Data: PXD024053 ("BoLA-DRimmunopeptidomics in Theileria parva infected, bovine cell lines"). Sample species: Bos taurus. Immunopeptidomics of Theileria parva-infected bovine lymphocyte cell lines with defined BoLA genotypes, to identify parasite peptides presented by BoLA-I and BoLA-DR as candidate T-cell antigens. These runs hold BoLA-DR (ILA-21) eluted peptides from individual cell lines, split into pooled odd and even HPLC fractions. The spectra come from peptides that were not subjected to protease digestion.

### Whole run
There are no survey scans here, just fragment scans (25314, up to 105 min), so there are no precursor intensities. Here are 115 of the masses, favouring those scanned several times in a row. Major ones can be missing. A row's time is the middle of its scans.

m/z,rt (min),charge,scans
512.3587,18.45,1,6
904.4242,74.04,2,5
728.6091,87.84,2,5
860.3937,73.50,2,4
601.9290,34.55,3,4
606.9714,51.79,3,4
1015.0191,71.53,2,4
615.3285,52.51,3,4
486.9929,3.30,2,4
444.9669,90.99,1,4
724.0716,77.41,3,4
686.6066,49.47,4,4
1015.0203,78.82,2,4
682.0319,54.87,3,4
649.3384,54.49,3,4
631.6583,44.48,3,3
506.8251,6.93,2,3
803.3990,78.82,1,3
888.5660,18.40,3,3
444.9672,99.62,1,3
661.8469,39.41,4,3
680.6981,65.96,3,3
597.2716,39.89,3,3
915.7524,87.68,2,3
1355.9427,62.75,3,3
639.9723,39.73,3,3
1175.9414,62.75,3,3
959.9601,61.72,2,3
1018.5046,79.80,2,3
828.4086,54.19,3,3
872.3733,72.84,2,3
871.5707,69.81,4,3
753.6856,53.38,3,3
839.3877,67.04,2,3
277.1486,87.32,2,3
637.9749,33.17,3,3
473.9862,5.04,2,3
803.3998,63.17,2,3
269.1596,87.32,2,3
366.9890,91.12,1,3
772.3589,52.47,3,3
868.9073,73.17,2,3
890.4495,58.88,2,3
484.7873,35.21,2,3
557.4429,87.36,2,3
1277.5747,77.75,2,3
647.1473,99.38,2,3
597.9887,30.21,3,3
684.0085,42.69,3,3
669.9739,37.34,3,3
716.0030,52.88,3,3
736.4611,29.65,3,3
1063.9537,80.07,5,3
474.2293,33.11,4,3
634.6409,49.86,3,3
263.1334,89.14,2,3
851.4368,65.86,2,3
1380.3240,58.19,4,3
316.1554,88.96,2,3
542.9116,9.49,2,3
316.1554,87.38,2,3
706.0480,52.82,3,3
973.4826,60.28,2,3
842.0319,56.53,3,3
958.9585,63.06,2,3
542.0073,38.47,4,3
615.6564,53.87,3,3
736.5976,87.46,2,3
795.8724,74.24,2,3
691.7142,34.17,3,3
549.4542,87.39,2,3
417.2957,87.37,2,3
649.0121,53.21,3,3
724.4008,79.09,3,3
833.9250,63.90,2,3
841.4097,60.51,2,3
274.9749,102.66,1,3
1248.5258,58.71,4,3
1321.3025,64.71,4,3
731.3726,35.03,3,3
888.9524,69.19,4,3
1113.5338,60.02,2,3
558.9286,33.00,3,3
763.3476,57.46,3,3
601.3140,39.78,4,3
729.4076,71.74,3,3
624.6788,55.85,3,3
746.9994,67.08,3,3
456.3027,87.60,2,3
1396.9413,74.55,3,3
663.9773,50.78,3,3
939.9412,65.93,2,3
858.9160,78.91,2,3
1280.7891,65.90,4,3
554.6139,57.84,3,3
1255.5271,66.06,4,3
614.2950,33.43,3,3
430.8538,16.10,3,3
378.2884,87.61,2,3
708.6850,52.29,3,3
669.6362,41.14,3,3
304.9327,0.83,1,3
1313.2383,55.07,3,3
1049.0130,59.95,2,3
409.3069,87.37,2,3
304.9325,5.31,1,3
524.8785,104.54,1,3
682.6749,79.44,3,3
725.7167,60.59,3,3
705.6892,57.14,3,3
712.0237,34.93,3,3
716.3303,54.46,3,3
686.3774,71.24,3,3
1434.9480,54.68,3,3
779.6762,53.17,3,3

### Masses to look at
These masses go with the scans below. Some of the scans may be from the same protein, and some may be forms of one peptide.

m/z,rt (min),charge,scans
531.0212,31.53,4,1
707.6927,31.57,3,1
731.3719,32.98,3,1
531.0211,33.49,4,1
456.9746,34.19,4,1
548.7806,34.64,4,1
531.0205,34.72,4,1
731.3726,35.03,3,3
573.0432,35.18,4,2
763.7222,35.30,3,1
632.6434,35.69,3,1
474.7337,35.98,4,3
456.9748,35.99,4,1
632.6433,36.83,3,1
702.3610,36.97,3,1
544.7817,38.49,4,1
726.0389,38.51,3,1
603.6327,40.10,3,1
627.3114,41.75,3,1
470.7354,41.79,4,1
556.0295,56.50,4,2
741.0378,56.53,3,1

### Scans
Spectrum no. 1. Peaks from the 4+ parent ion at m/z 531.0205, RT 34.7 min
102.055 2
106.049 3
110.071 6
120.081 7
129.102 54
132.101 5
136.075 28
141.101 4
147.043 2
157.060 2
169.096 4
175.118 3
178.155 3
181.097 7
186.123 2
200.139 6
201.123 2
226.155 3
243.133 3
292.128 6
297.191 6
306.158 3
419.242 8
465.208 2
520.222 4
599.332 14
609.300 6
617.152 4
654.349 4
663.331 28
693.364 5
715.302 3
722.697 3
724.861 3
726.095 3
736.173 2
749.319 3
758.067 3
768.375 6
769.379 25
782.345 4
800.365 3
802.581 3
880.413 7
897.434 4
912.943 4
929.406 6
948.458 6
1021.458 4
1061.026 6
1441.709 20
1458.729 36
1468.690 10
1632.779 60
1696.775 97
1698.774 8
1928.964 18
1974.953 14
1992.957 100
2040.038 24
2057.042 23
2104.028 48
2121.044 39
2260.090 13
Proposed peptide: KPAKPMSQMRMATPM(+15.99)LMR (0.98)
Annotation: 175.12 y1; 306.16 y2; 419.24 y3; 663.33 y5; 1468.69 y12; 800.37 y13(2+); 1696.78 y14; 912.94 y15(2+); 948.46 y16(2+); 1992.96 y17; 226.16 b2; 297.19 b3; 1458.73 b13; 599.33 y5-CH4SO; 1632.78 y14-CH4SO; 1928.96 y17-CH4SO; 1974.95 y17-H2O; 1441.71 b13-NH3; 1061.03 parent(2+); 2121.04 parent; 141.10 internal PA-CO; 169.10 internal PA; 200.14 internal AK

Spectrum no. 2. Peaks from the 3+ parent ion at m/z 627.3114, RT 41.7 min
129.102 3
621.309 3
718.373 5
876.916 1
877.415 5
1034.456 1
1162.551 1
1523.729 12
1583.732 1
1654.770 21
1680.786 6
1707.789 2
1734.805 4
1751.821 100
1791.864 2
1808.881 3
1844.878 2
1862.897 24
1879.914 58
Proposed peptide: KPMSQMRMATPMLMRA (0.90)
Annotation: 718.37 y6; 1523.73 y13; 1654.77 y14; 1751.82 y15; 1162.55 b10; 1734.81 y15-NH3; 621.31 parent-H2O(3+); 1879.91 parent

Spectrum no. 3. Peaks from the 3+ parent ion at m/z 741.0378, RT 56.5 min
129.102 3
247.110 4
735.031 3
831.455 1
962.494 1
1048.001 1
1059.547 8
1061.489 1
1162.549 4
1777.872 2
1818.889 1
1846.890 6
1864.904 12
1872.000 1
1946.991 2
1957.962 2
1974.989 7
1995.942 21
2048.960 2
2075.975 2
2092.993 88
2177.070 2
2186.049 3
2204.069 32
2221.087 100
Against scan 2, this peptide measures about 341.18 Da heavier. The peaks in common include scan 2's b10. Moved by the same mass: that scan's y6 to 1059.55 (y9 here), y13 to 1864.90 (y16 here), y14 to 1995.94 (y17 here), y15 to 2092.99 (y18 here).
Proposed peptide: KPMSQMRMATPMLMRALPM (0.99)
Annotation: 247.11 y2; 831.46 y7; 962.49 y8; 1059.55 y9; 1777.87 y15; 1864.90 y16; 1995.94 y17; 2092.99 y18; 1162.55 b10; 1974.99 b17; 1846.89 y16-H2O; 2075.98 y18-NH3; 1957.96 b17-NH3; 1946.99 a17; 735.03 parent-H2O(3+); 2221.09 parent

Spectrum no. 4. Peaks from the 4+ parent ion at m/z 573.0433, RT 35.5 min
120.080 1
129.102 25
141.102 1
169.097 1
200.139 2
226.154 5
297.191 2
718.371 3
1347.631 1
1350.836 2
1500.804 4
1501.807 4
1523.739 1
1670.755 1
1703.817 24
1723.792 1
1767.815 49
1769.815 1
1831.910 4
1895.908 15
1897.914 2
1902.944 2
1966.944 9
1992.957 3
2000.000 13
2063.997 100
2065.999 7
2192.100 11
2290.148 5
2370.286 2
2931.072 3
Proposed peptide: PKPAKPM(+15.99)SQMRMATPMLMRA (0.40) / PKPAKPMSQMRM(+15.99)ATPMLMRA (0.25) / PKPAKPMSQM(+15.99)RMATPMLMRA (0.20)
The fragments leave the site open.
Annotation, assuming the first: 718.37 y6; 1523.74 y13; 1670.76 y14; 1767.82 y15; 1895.91 y16; 1966.94 y17; 2064.00 y18; 2192.10 y19; 226.15 b2; 1703.82 y15-CH4SO; 1831.91 y16-CH4SO; 1902.94 y17-CH4SO; 2000.00 y18-CH4SO; 141.10 internal PA-CO; 169.10 internal PA; 200.14 internal AK; 297.19 internal KPA

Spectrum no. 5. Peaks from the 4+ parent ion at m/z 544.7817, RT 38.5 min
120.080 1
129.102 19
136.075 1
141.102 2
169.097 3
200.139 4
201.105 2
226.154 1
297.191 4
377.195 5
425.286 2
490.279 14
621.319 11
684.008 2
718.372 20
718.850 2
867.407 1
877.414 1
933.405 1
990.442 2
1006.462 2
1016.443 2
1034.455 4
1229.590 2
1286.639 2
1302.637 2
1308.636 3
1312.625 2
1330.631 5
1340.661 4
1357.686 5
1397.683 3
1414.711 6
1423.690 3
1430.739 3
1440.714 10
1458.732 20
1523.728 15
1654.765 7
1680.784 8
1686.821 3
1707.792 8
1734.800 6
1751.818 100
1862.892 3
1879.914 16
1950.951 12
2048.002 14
Compared with scan 2, the neutral mass is about 296.19 Da heavier. Recurring here: that scan's y6, y13, y14 and y15. Moved by the same mass: scan 2's b10 to 1458.73 (b13 here).
Proposed peptide: KPAKPMSQMRMATPMLMRA (0.99)
Annotation: 377.20 y3; 490.28 y4; 621.32 y5; 718.37 y6; 1308.64 y11; 718.85 y12(2+); 1523.73 y13; 1654.77 y14; 1751.82 y15; 1879.91 y16; 1950.95 y17; 2048.00 y18; 226.15 b2; 297.19 b3; 425.29 b4; 1286.64 b11; 1357.69 b12; 1458.73 b13; 1686.82 b15; 1734.80 y15-NH3; 867.41 y15-H2O(2+); 1862.89 y16-NH3; 1340.66 b12-NH3; 1440.71 b13-H2O; 1430.74 a13; 141.10 internal PA-CO; 169.10 internal PA; 200.14 internal AK

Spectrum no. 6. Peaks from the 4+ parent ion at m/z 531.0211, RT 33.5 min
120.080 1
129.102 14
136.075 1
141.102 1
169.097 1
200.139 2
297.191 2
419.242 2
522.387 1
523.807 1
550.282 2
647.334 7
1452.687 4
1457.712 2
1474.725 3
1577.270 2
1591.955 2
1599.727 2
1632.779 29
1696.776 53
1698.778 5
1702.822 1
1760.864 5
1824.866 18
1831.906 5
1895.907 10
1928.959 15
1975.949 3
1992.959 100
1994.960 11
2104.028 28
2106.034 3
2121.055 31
The same precursor as scan 1. A modification may sit on another residue here, which would move the fragments between the two sites. Shared peaks include that scan's b3, y3, y14 and y17.
Proposed peptide: KPAKPM(+15.99)SQMRMATPMLMR (0.55) / KPAKPMSQMRM(+15.99)ATPMLMR (0.25) / KPAKPMSQM(+15.99)RMATPMLMR (0.20)
The fragments leave the site open.
Annotation, assuming the first: 419.24 y3; 550.28 y4; 647.33 y5; 1452.69 y12; 1599.73 y13; 1696.78 y14; 1824.87 y15; 1895.91 y16; 1992.96 y17; 297.19 b3; 1474.73 b13; 1702.82 b15; 1632.78 y14-CH4SO; 1760.86 y15-CH4SO; 1831.91 y16-CH4SO; 1928.96 y17-CH4SO; 1975.95 y17-NH3; 1457.71 b13-NH3; 2121.06 parent; 141.10 internal PA-CO; 169.10 internal PA; 200.14 internal AK

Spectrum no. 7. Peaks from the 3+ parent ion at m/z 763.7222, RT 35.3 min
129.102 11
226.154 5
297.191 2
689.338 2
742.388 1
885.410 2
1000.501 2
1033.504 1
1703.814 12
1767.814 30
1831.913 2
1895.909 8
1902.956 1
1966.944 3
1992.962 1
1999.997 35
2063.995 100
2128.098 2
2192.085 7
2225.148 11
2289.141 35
Proposed peptide: PKPAKPMSQMRMATPM(+15.99)LMRA (0.25) / PKPAKPMSQMRM(+15.99)ATPMLMRA (0.20) / PKPAKPMSQMRMATPMLM(+15.99)RA (0.15) / PKPAKPMSQM(+15.99)RMATPMLMRA (0.15) / none of these (0.25)
The fragments leave the site open.
Annotation, assuming the first: 1767.81 y15; 1895.91 y16; 1966.94 y17; 2064.00 y18; 2192.09 y19; 226.15 b2; 1703.81 y15-CH4SO; 1831.91 y16-CH4SO; 1902.96 y17-CH4SO; 2000.00 y18-CH4SO; 2128.10 y19-CH4SO; 742.39 parent-CH4SO(3+); 2289.14 parent; 297.19 internal KPA

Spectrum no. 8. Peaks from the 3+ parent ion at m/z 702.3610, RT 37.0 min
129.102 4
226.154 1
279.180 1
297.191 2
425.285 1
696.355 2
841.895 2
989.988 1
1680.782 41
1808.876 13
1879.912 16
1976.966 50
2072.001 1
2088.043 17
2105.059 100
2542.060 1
Relative to scan 1, this peptide measures about 15.99 Da lighter. Recurring here: that scan's b2 and b3. Shifted by that mass: that scan's y14 to 1680.78, y17 to 1976.97.
Proposed peptide: KPAKPMSQMRMATPMLMR (0.60) / none of these (0.40)
Annotation: 1680.78 y14; 1808.88 y15; 1879.91 y16; 1976.97 y17; 226.15 b2; 297.19 b3; 425.29 b4; 279.18 b3-H2O; 696.36 parent-H2O(3+); 2105.06 parent

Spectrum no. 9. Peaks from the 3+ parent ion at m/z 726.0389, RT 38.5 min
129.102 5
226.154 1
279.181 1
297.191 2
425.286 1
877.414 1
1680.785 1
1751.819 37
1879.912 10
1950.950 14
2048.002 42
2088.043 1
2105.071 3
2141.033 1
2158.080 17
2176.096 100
Same neutral mass as scan 5, in a different charge state and at about the same time. Recurring here: that scan's b2, b3, b4, y15, y16, y17 and y18.
Proposed peptide: KPAKPMSQMRMATPMLMRA (0.60) / none of these (0.40)
Annotation: 1751.82 y15; 1879.91 y16; 1950.95 y17; 2048.00 y18; 226.15 b2; 297.19 b3; 425.29 b4; 279.18 b3-H2O; 2176.10 parent

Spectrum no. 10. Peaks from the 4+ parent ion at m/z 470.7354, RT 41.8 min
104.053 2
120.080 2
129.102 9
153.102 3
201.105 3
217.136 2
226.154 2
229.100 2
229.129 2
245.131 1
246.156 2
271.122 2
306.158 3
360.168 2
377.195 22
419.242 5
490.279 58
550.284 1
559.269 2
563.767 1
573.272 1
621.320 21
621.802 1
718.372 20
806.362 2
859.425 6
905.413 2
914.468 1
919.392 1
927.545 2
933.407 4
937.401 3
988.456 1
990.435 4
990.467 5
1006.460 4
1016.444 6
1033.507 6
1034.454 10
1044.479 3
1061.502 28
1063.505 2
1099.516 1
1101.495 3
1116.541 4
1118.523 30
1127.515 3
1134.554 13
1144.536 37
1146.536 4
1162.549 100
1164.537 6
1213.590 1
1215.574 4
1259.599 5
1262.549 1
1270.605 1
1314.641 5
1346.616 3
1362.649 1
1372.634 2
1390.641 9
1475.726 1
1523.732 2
Same neutral mass as scan 2, at another charge and at about the same time. The peaks in common include scan 2's b10, y6 and y13.
Proposed peptide: KPMSQMRMATPMLMRA (0.99)
Annotation: 246.16 y2; 377.20 y3; 490.28 y4; 621.32 y5; 718.37 y6; 1523.73 y13; 226.15 b2; 859.43 b7; 990.47 b8; 1061.50 b9; 1162.55 b10; 1259.60 b11; 1390.64 b12; 229.13 y2-NH3; 360.17 y3-NH3; 1044.48 b9-NH3; 1144.54 b10-H2O; 1372.63 b12-H2O; 1033.51 a9; 1134.55 a10; 1362.65 a12; 201.11 internal PM-CO; 217.14 internal ML-CO; 229.10 internal PM; 245.13 internal ML; 104.05 immonium M

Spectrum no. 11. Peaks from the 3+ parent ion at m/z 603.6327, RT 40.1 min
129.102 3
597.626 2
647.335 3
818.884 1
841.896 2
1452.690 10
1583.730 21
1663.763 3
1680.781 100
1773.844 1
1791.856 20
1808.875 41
Compared with scan 2, the neutral mass is about 71.04 Da lighter. Moved by the same mass: scan 2's y6 to 647.34 (y5 here), y13 to 1452.69 (y12 here), y14 to 1583.73 (y13 here), y15 to 1680.78 (y14 here).
Proposed peptide: KPMSQMRMATPMLMR (0.90)
Annotation: 647.34 y5; 1452.69 y12; 1583.73 y13; 1680.78 y14; 1663.76 y14-NH3; 597.63 parent-H2O(3+); 1808.88 parent

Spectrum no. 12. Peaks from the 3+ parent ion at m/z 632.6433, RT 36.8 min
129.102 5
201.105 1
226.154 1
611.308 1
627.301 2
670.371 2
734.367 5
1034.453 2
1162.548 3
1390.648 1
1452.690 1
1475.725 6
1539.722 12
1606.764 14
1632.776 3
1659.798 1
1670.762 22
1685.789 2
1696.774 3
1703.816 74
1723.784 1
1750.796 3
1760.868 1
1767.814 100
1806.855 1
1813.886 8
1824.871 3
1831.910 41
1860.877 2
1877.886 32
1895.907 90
Relative to scan 10, this peptide measures about 16.00 Da heavier. Shared peaks include that scan's b2, b10 and b12. Shifted by that mass: that scan's y6 to 734.37, y13 to 1539.72.
Proposed peptide: KPMSQMRMATPMLM(+15.99)RA (0.60) / KPMSQMRMATPM(+15.99)LMRA (0.30)
The fragments leave the site open.
Annotation, assuming the first: 734.37 y6; 1452.69 y12; 1539.72 y13; 1670.76 y14; 1767.81 y15; 226.15 b2; 1162.55 b10; 1390.65 b12; 1806.86 b15; 670.37 y6-CH4SO; 1475.73 y13-CH4SO; 1606.76 y14-CH4SO; 1703.82 y15-CH4SO; 1750.80 y15-NH3; 611.31 parent-CH4SO(3+); 1895.91 parent

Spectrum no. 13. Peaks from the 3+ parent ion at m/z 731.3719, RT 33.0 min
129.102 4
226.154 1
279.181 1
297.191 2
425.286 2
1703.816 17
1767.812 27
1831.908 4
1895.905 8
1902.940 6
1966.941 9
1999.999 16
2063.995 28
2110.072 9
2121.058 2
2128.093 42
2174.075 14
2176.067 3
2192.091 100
Proposed peptide: KPAKPMSQMRMATPM(+15.99)LMRA (0.20) / KPAKPMSQMRM(+15.99)ATPMLMRA (0.10) / KPAKPMSQMRMATPMLM(+15.99)RA (0.10) / KPAKPMSQM(+15.99)RMATPMLMRA (0.10) / none of these (0.50)
The fragments leave the site open.
Annotation, assuming the first: 1767.81 y15; 1895.91 y16; 1966.94 y17; 2064.00 y18; 226.15 b2; 297.19 b3; 425.29 b4; 1703.82 y15-CH4SO; 1831.91 y16-CH4SO; 1902.94 y17-CH4SO; 2000.00 y18-CH4SO; 279.18 b3-H2O; 2192.09 parent

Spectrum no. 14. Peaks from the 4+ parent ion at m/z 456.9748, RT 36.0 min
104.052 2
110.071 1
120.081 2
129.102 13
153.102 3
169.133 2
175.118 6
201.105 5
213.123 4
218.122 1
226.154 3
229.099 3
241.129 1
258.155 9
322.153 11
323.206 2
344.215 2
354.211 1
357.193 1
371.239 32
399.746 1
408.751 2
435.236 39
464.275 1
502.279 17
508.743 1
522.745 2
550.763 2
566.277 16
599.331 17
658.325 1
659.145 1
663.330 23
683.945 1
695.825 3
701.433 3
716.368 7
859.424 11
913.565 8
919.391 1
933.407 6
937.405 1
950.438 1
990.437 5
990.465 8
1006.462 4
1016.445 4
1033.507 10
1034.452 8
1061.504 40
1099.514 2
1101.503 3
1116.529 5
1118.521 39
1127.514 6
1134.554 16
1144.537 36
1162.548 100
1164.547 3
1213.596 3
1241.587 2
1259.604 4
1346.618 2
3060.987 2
Compared with scan 1, this peptide measures about 296.18 Da lighter. Recurring here: that scan's b2, y1 and y5. Moved by the same mass: that scan's b13 to 1162.55 (b10 here).
Proposed peptide: KPMSQMRMATPMLM(+15.99)R (0.99)
Annotation: 175.12 y1; 322.15 y2; 435.24 y3; 218.12 y3(2+); 566.28 y4; 663.33 y5; 226.15 b2; 357.19 b3; 859.42 b7; 990.47 b8; 1061.50 b9; 1162.55 b10; 1259.60 b11; 695.83 b12(2+); 258.16 y2-CH4SO; 371.24 y3-CH4SO; 502.28 y4-CH4SO; 599.33 y5-CH4SO; 522.75 b9-NH3(2+); 1144.54 b10-H2O; 1241.59 b11-H2O; 1033.51 a9; 1134.55 a10; 201.11 internal PM-CO; 229.10 internal PM; 104.05 immonium M

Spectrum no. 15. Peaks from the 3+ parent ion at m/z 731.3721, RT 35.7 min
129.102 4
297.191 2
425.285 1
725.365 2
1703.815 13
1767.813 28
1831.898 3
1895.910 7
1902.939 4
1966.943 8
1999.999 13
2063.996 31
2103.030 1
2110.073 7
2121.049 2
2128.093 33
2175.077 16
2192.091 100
Proposed peptide: KPAKPMSQMRMATPM(+15.99)LMRA (0.25) / KPAKPMSQMRM(+15.99)ATPMLMRA (0.20) / KPAKPMSQMRMATPMLM(+15.99)RA (0.15) / KPAKPMSQM(+15.99)RMATPMLMRA (0.15) / none of these (0.25)
The fragments leave the site open.
Annotation, assuming the first: 1767.81 y15; 1895.91 y16; 1966.94 y17; 2064.00 y18; 297.19 b3; 425.29 b4; 2103.03 b18; 1703.82 y15-CH4SO; 1831.90 y16-CH4SO; 1902.94 y17-CH4SO; 2000.00 y18-CH4SO; 725.37 parent-H2O(3+); 2192.09 parent

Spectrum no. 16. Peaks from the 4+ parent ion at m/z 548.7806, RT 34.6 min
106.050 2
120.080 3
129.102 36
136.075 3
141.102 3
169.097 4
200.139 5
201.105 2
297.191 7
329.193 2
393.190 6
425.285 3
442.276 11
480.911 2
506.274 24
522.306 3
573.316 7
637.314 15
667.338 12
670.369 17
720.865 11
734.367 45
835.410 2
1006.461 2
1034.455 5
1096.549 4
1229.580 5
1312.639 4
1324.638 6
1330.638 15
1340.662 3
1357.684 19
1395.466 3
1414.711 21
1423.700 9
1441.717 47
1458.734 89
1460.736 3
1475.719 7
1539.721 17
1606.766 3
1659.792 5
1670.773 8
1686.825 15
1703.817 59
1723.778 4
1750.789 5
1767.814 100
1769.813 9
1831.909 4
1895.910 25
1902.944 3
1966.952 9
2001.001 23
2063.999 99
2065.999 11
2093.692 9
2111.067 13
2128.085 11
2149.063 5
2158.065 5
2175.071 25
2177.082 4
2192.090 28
Compared with scan 5, this peptide measures about 16.00 Da heavier. Shared peaks include scan 5's b3, b4, b12, b13 and b15. Shifted by that mass: that scan's y3 to 393.19, y4 to 506.27, y5 to 637.31, y6 to 734.37, y11 to 1324.64.
Proposed peptide: KPAKPMSQMRMATPMLM(+15.99)RA (0.99)
Annotation: 393.19 y3; 506.27 y4; 637.31 y5; 734.37 y6; 835.41 y7; 1324.64 y11; 1539.72 y13; 1670.77 y14; 1767.81 y15; 1895.91 y16; 1966.95 y17; 2064.00 y18; 297.19 b3; 425.29 b4; 1357.68 b12; 1458.73 b13; 1686.83 b15; 329.19 y3-CH4SO; 442.28 y4-CH4SO; 573.32 y5-CH4SO; 670.37 y6-CH4SO; 1475.72 y13-CH4SO; 1606.77 y14-CH4SO; 1703.82 y15-CH4SO; 1750.79 y15-NH3; 1831.91 y16-CH4SO; 1902.94 y17-CH4SO; 1340.66 b12-NH3; 1441.72 b13-NH3; 720.87 b13-H2O(2+); 1096.55 parent(2+); 2192.09 parent; 141.10 internal PA-CO; 169.10 internal PA; 200.14 internal AK

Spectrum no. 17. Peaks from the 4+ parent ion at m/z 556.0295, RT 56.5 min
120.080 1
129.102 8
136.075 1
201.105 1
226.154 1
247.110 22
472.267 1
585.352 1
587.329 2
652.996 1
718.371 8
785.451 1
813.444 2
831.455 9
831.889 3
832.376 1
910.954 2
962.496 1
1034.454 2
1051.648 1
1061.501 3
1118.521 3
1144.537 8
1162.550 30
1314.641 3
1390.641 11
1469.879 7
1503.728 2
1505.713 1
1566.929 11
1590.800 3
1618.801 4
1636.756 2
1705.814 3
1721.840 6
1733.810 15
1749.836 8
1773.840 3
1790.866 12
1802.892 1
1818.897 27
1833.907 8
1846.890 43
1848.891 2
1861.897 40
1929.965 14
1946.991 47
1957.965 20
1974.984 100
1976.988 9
Same neutral mass as scan 3, in a different charge state and at about the same time. Recurring here: scan 3's b10, b17, y2, y7 and y8.
Proposed peptide: KPMSQMRMATPMLMRALPM (0.99)
Annotation: 247.11 y2; 587.33 y5; 718.37 y6; 831.46 y7; 962.50 y8; 226.15 b2; 1061.50 b9; 1162.55 b10; 1390.64 b12; 1503.73 b13; 1790.87 b15; 1861.90 b16; 1974.98 b17; 1846.89 y16-H2O; 1144.54 b10-H2O; 1773.84 b15-NH3; 1957.97 b17-NH3; 1833.91 a16; 1946.99 a17; 472.27 internal LMRA

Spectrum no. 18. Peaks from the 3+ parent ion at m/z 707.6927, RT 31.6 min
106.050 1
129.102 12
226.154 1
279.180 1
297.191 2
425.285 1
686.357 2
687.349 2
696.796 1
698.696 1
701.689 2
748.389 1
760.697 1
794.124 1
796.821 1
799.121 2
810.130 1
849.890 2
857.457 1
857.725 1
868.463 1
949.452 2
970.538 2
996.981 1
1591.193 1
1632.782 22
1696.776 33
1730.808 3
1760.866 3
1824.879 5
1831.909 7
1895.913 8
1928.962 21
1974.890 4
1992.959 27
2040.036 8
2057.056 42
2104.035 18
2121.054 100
Proposed peptide: KPAKPMSQMRM(+15.99)ATPMLMR (0.45) / KPAKPMSQM(+15.99)RMATPMLMR (0.35) / KPAKPM(+15.99)SQMRMATPMLMR (0.05)
The fragments leave the site open.
Annotation, assuming the first: 748.39 y6; 1696.78 y14; 1824.88 y15; 1895.91 y16; 1992.96 y17; 996.98 y17(2+); 226.15 b2; 297.19 b3; 425.29 b4; 868.46 b8; 687.35 b12(2+); 1632.78 y14-CH4SO; 1760.87 y15-CH4SO; 1831.91 y16-CH4SO; 1928.96 y17-CH4SO; 279.18 b3-H2O; 686.36 parent-CH4SO(3+); 701.69 parent-H2O(3+); 2121.05 parent

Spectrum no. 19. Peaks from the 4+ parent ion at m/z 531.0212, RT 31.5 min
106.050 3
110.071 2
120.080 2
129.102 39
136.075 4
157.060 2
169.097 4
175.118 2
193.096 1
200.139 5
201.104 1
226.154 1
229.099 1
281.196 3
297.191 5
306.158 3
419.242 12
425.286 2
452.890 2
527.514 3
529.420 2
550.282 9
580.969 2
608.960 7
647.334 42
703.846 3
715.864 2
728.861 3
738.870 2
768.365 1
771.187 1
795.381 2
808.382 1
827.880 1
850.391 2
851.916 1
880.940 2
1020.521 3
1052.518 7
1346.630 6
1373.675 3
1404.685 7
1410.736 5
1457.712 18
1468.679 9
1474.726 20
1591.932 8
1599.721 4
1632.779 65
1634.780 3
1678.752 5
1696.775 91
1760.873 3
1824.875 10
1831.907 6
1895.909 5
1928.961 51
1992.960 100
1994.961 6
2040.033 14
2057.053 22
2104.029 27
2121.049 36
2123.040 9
Proposed peptide: KPAKPMSQM(+15.99)RMATPMLMR (0.45) / KPAKPMSQMRM(+15.99)ATPMLMR (0.45) / KPAKPM(+15.99)SQMRMATPMLMR (0.05)
The fragments leave the site open.
Annotation, assuming the first: 175.12 y1; 306.16 y2; 419.24 y3; 550.28 y4; 647.33 y5; 1468.68 y12; 1599.72 y13; 1696.78 y14; 1824.88 y15; 608.96 y15(3+); 1895.91 y16; 1992.96 y17; 226.15 b2; 297.19 b3; 425.29 b4; 1373.68 b12; 1474.73 b13; 851.92 b15(2+); 1404.69 y12-CH4SO; 1632.78 y14-CH4SO; 1678.75 y14-H2O; 1760.87 y15-CH4SO; 1831.91 y16-CH4SO; 1928.96 y17-CH4SO; 1410.74 b13-CH4SO; 1457.71 b13-NH3; 728.86 b13-H2O(2+); 2121.05 parent; 169.10 internal PA; 200.14 internal AK; 201.10 internal PM-CO; 229.10 internal PM

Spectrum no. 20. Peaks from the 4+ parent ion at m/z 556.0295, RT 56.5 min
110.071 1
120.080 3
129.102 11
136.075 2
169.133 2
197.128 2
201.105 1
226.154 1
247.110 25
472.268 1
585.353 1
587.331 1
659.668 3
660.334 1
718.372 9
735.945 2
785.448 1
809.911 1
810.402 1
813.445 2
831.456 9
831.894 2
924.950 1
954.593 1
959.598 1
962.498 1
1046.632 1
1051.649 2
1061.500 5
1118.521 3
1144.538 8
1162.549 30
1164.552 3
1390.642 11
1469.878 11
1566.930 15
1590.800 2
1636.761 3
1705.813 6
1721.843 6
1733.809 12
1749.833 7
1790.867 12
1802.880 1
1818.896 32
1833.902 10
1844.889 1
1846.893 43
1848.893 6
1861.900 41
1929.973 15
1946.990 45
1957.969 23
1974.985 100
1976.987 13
The same precursor as scan 17 and at about the same time. Shared peaks include that scan's b15, b16, b17, y2, y5, y6, y7 and y8.
Proposed peptide: KPMSQMRMATPMLMRALPM (0.99)
Annotation: 247.11 y2; 587.33 y5; 718.37 y6; 831.46 y7; 962.50 y8; 226.15 b2; 1061.50 b9; 1162.55 b10; 1390.64 b12; 1790.87 b15; 1861.90 b16; 1974.99 b17; 1846.89 y16-H2O; 1144.54 b10-H2O; 1844.89 b16-NH3; 1957.97 b17-NH3; 1833.90 a16; 1946.99 a17; 472.27 internal LMRA

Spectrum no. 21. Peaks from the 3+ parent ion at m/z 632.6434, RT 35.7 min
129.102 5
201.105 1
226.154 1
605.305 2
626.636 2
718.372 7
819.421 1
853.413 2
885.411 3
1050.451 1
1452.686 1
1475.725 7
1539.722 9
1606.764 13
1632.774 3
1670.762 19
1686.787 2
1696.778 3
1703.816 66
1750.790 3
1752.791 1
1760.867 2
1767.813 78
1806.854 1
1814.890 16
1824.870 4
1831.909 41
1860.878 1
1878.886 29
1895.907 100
Compared with scan 10, the neutral mass is about 16.00 Da heavier. Shared peaks include that scan's b2 and y6. Shifted by that mass: scan 10's y13 to 1539.72.
Proposed peptide: KPMSQMRM(+15.99)ATPMLMRA (0.50) / KPMSQM(+15.99)RMATPMLMRA (0.35)
The fragments leave the site open.
Annotation, assuming the first: 718.37 y6; 819.42 y7; 1452.69 y12; 1539.72 y13; 1670.76 y14; 1767.81 y15; 226.15 b2; 1806.85 b15; 1475.73 y13-CH4SO; 1606.76 y14-CH4SO; 1703.82 y15-CH4SO; 1750.79 y15-NH3; 626.64 parent-H2O(3+); 1895.91 parent

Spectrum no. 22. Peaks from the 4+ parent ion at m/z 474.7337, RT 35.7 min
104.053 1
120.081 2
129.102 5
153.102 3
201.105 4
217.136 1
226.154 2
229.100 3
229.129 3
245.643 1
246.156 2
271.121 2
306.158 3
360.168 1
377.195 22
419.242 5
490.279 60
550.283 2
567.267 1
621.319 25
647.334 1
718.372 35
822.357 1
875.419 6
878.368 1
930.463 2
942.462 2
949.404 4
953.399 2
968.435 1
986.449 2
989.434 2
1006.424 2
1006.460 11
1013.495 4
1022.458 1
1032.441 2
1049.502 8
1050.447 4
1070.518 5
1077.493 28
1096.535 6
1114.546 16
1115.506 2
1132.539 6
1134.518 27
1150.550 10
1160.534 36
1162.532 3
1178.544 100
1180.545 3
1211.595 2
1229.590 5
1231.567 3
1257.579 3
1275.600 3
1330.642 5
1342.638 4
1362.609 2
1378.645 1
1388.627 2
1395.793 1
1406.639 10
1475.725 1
Relative to scan 10, the neutral mass is about 15.99 Da heavier. The peaks in common include scan 10's b2, y2, y3, y4, y5 and y6. Shifted by that mass: scan 10's b7 to 875.42, b8 to 1006.46, b9 to 1077.49, b10 to 1178.54, b11 to 1275.60.
Proposed peptide: KPM(+15.99)SQMRMATPMLMRA (0.60) / KPMSQM(+15.99)RMATPMLMRA (0.30) / KPMSQMRM(+15.99)ATPMLMRA (0.10)
The fragments leave the site open.
Annotation, assuming the first: 246.16 y2; 377.20 y3; 490.28 y4; 245.64 y4(2+); 621.32 y5; 718.37 y6; 226.15 b2; 875.42 b7; 1006.46 b8; 1077.49 b9; 1178.54 b10; 1275.60 b11; 1406.64 b12; 229.13 y2-NH3; 942.46 b8-CH4SO; 989.43 b8-NH3; 1013.50 b9-CH4SO; 1114.55 b10-CH4SO; 1160.53 b10-H2O; 1211.60 b11-CH4SO; 1257.58 b11-H2O; 1342.64 b12-CH4SO; 1388.63 b12-H2O; 1049.50 a9; 1150.55 a10; 1378.65 a12; 201.11 internal PM-CO; 229.10 internal PM; 104.05 immonium M

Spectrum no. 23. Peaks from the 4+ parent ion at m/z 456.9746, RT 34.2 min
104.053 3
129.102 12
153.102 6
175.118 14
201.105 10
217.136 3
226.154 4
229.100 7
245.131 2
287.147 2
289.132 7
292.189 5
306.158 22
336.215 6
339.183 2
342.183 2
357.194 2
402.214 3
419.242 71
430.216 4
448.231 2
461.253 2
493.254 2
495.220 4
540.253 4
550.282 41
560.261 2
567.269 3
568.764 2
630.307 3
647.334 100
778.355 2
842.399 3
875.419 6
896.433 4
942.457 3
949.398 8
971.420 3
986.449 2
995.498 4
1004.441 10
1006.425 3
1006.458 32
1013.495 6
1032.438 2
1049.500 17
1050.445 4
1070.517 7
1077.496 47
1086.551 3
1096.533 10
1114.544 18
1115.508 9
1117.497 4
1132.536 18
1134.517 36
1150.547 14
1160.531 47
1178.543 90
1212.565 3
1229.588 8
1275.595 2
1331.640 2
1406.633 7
The same precursor as scan 14, but 2 min earlier. A modification may sit on another residue here, which would move the fragments between the two sites. Recurring here: that scan's b2, b3 and y1.
Proposed peptide: KPMSQM(+15.99)RMATPMLMR (0.50) / KPMSQMRM(+15.99)ATPMLMR (0.45)
The fragments leave the site open.
Annotation, assuming the first: 175.12 y1; 306.16 y2; 419.24 y3; 550.28 y4; 647.33 y5; 226.15 b2; 357.19 b3; 875.42 b7; 1006.46 b8; 1077.50 b9; 1178.54 b10; 1275.60 b11; 1406.63 b12; 289.13 y2-NH3; 402.21 y3-NH3; 630.31 y5-NH3; 339.18 b3-H2O; 942.46 b8-CH4SO; 495.22 b8-NH3(2+); 1013.50 b9-CH4SO; 1114.54 b10-CH4SO; 1160.53 b10-H2O; 1049.50 a9; 1150.55 a10; 201.11 internal PM-CO; 217.14 internal ML-CO; 229.10 internal PM; 245.13 internal ML; 342.18 internal PML; 104.05 immonium M

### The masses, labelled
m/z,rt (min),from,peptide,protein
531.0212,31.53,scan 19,KPAKPMSQM(+15.99)RMATPMLMR (site uncertain),CD74
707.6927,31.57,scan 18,KPAKPMSQMRM(+15.99)ATPMLMR (site uncertain),CD74
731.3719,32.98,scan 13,KPAKPMSQMRMATPM(+15.99)LMRA (only a guess),"CD74, if the peptide is right"
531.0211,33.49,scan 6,KPAKPM(+15.99)SQMRMATPMLMR (site uncertain),CD74
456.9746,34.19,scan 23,KPMSQM(+15.99)RMATPMLMR (site uncertain),CD74
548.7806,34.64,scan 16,KPAKPMSQMRMATPMLM(+15.99)RA,CD74
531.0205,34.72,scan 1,KPAKPMSQMRMATPM(+15.99)LMR,CD74
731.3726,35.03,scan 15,KPAKPMSQMRMATPM(+15.99)LMRA (only a guess),"CD74, if the peptide is right"
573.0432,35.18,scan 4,PKPAKPM(+15.99)SQMRMATPMLMRA (site uncertain),CD74
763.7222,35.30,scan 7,PKPAKPMSQMRMATPM(+15.99)LMRA (only a guess),"CD74, if the peptide is right"
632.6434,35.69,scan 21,KPMSQMRM(+15.99)ATPMLMRA (site uncertain),CD74
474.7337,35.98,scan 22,KPM(+15.99)SQMRMATPMLMRA (site uncertain),CD74
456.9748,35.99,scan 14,KPMSQMRMATPMLM(+15.99)R,CD74
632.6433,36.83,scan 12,KPMSQMRMATPMLM(+15.99)RA (site uncertain),CD74
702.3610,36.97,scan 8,KPAKPMSQMRMATPMLMR (uncertain),"CD74, if the peptide is right"
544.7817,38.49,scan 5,KPAKPMSQMRMATPMLMRA,CD74
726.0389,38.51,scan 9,KPAKPMSQMRMATPMLMRA (uncertain),"CD74, if the peptide is right"
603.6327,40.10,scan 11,KPMSQMRMATPMLMR,CD74
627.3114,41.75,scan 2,KPMSQMRMATPMLMRA,CD74
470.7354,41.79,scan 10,KPMSQMRMATPMLMRA,CD74
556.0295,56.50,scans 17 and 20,KPMSQMRMATPMLMRALPM,CD74
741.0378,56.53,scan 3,KPMSQMRMATPMLMRALPM,CD74

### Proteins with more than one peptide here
- Scans 1, 2, 3, 4, 5, 6, 10, 11, 12, 14, 16, 17, 18, 19, 20, 21, 22 and 23: 6 peptides of Ia antigen-associated invariant chain (CD74, A0A3Q1MEG8). These scans cover residues 82-104 of its 268 residues. Scans 7, 8, 9, 13 and 15 may belong here too.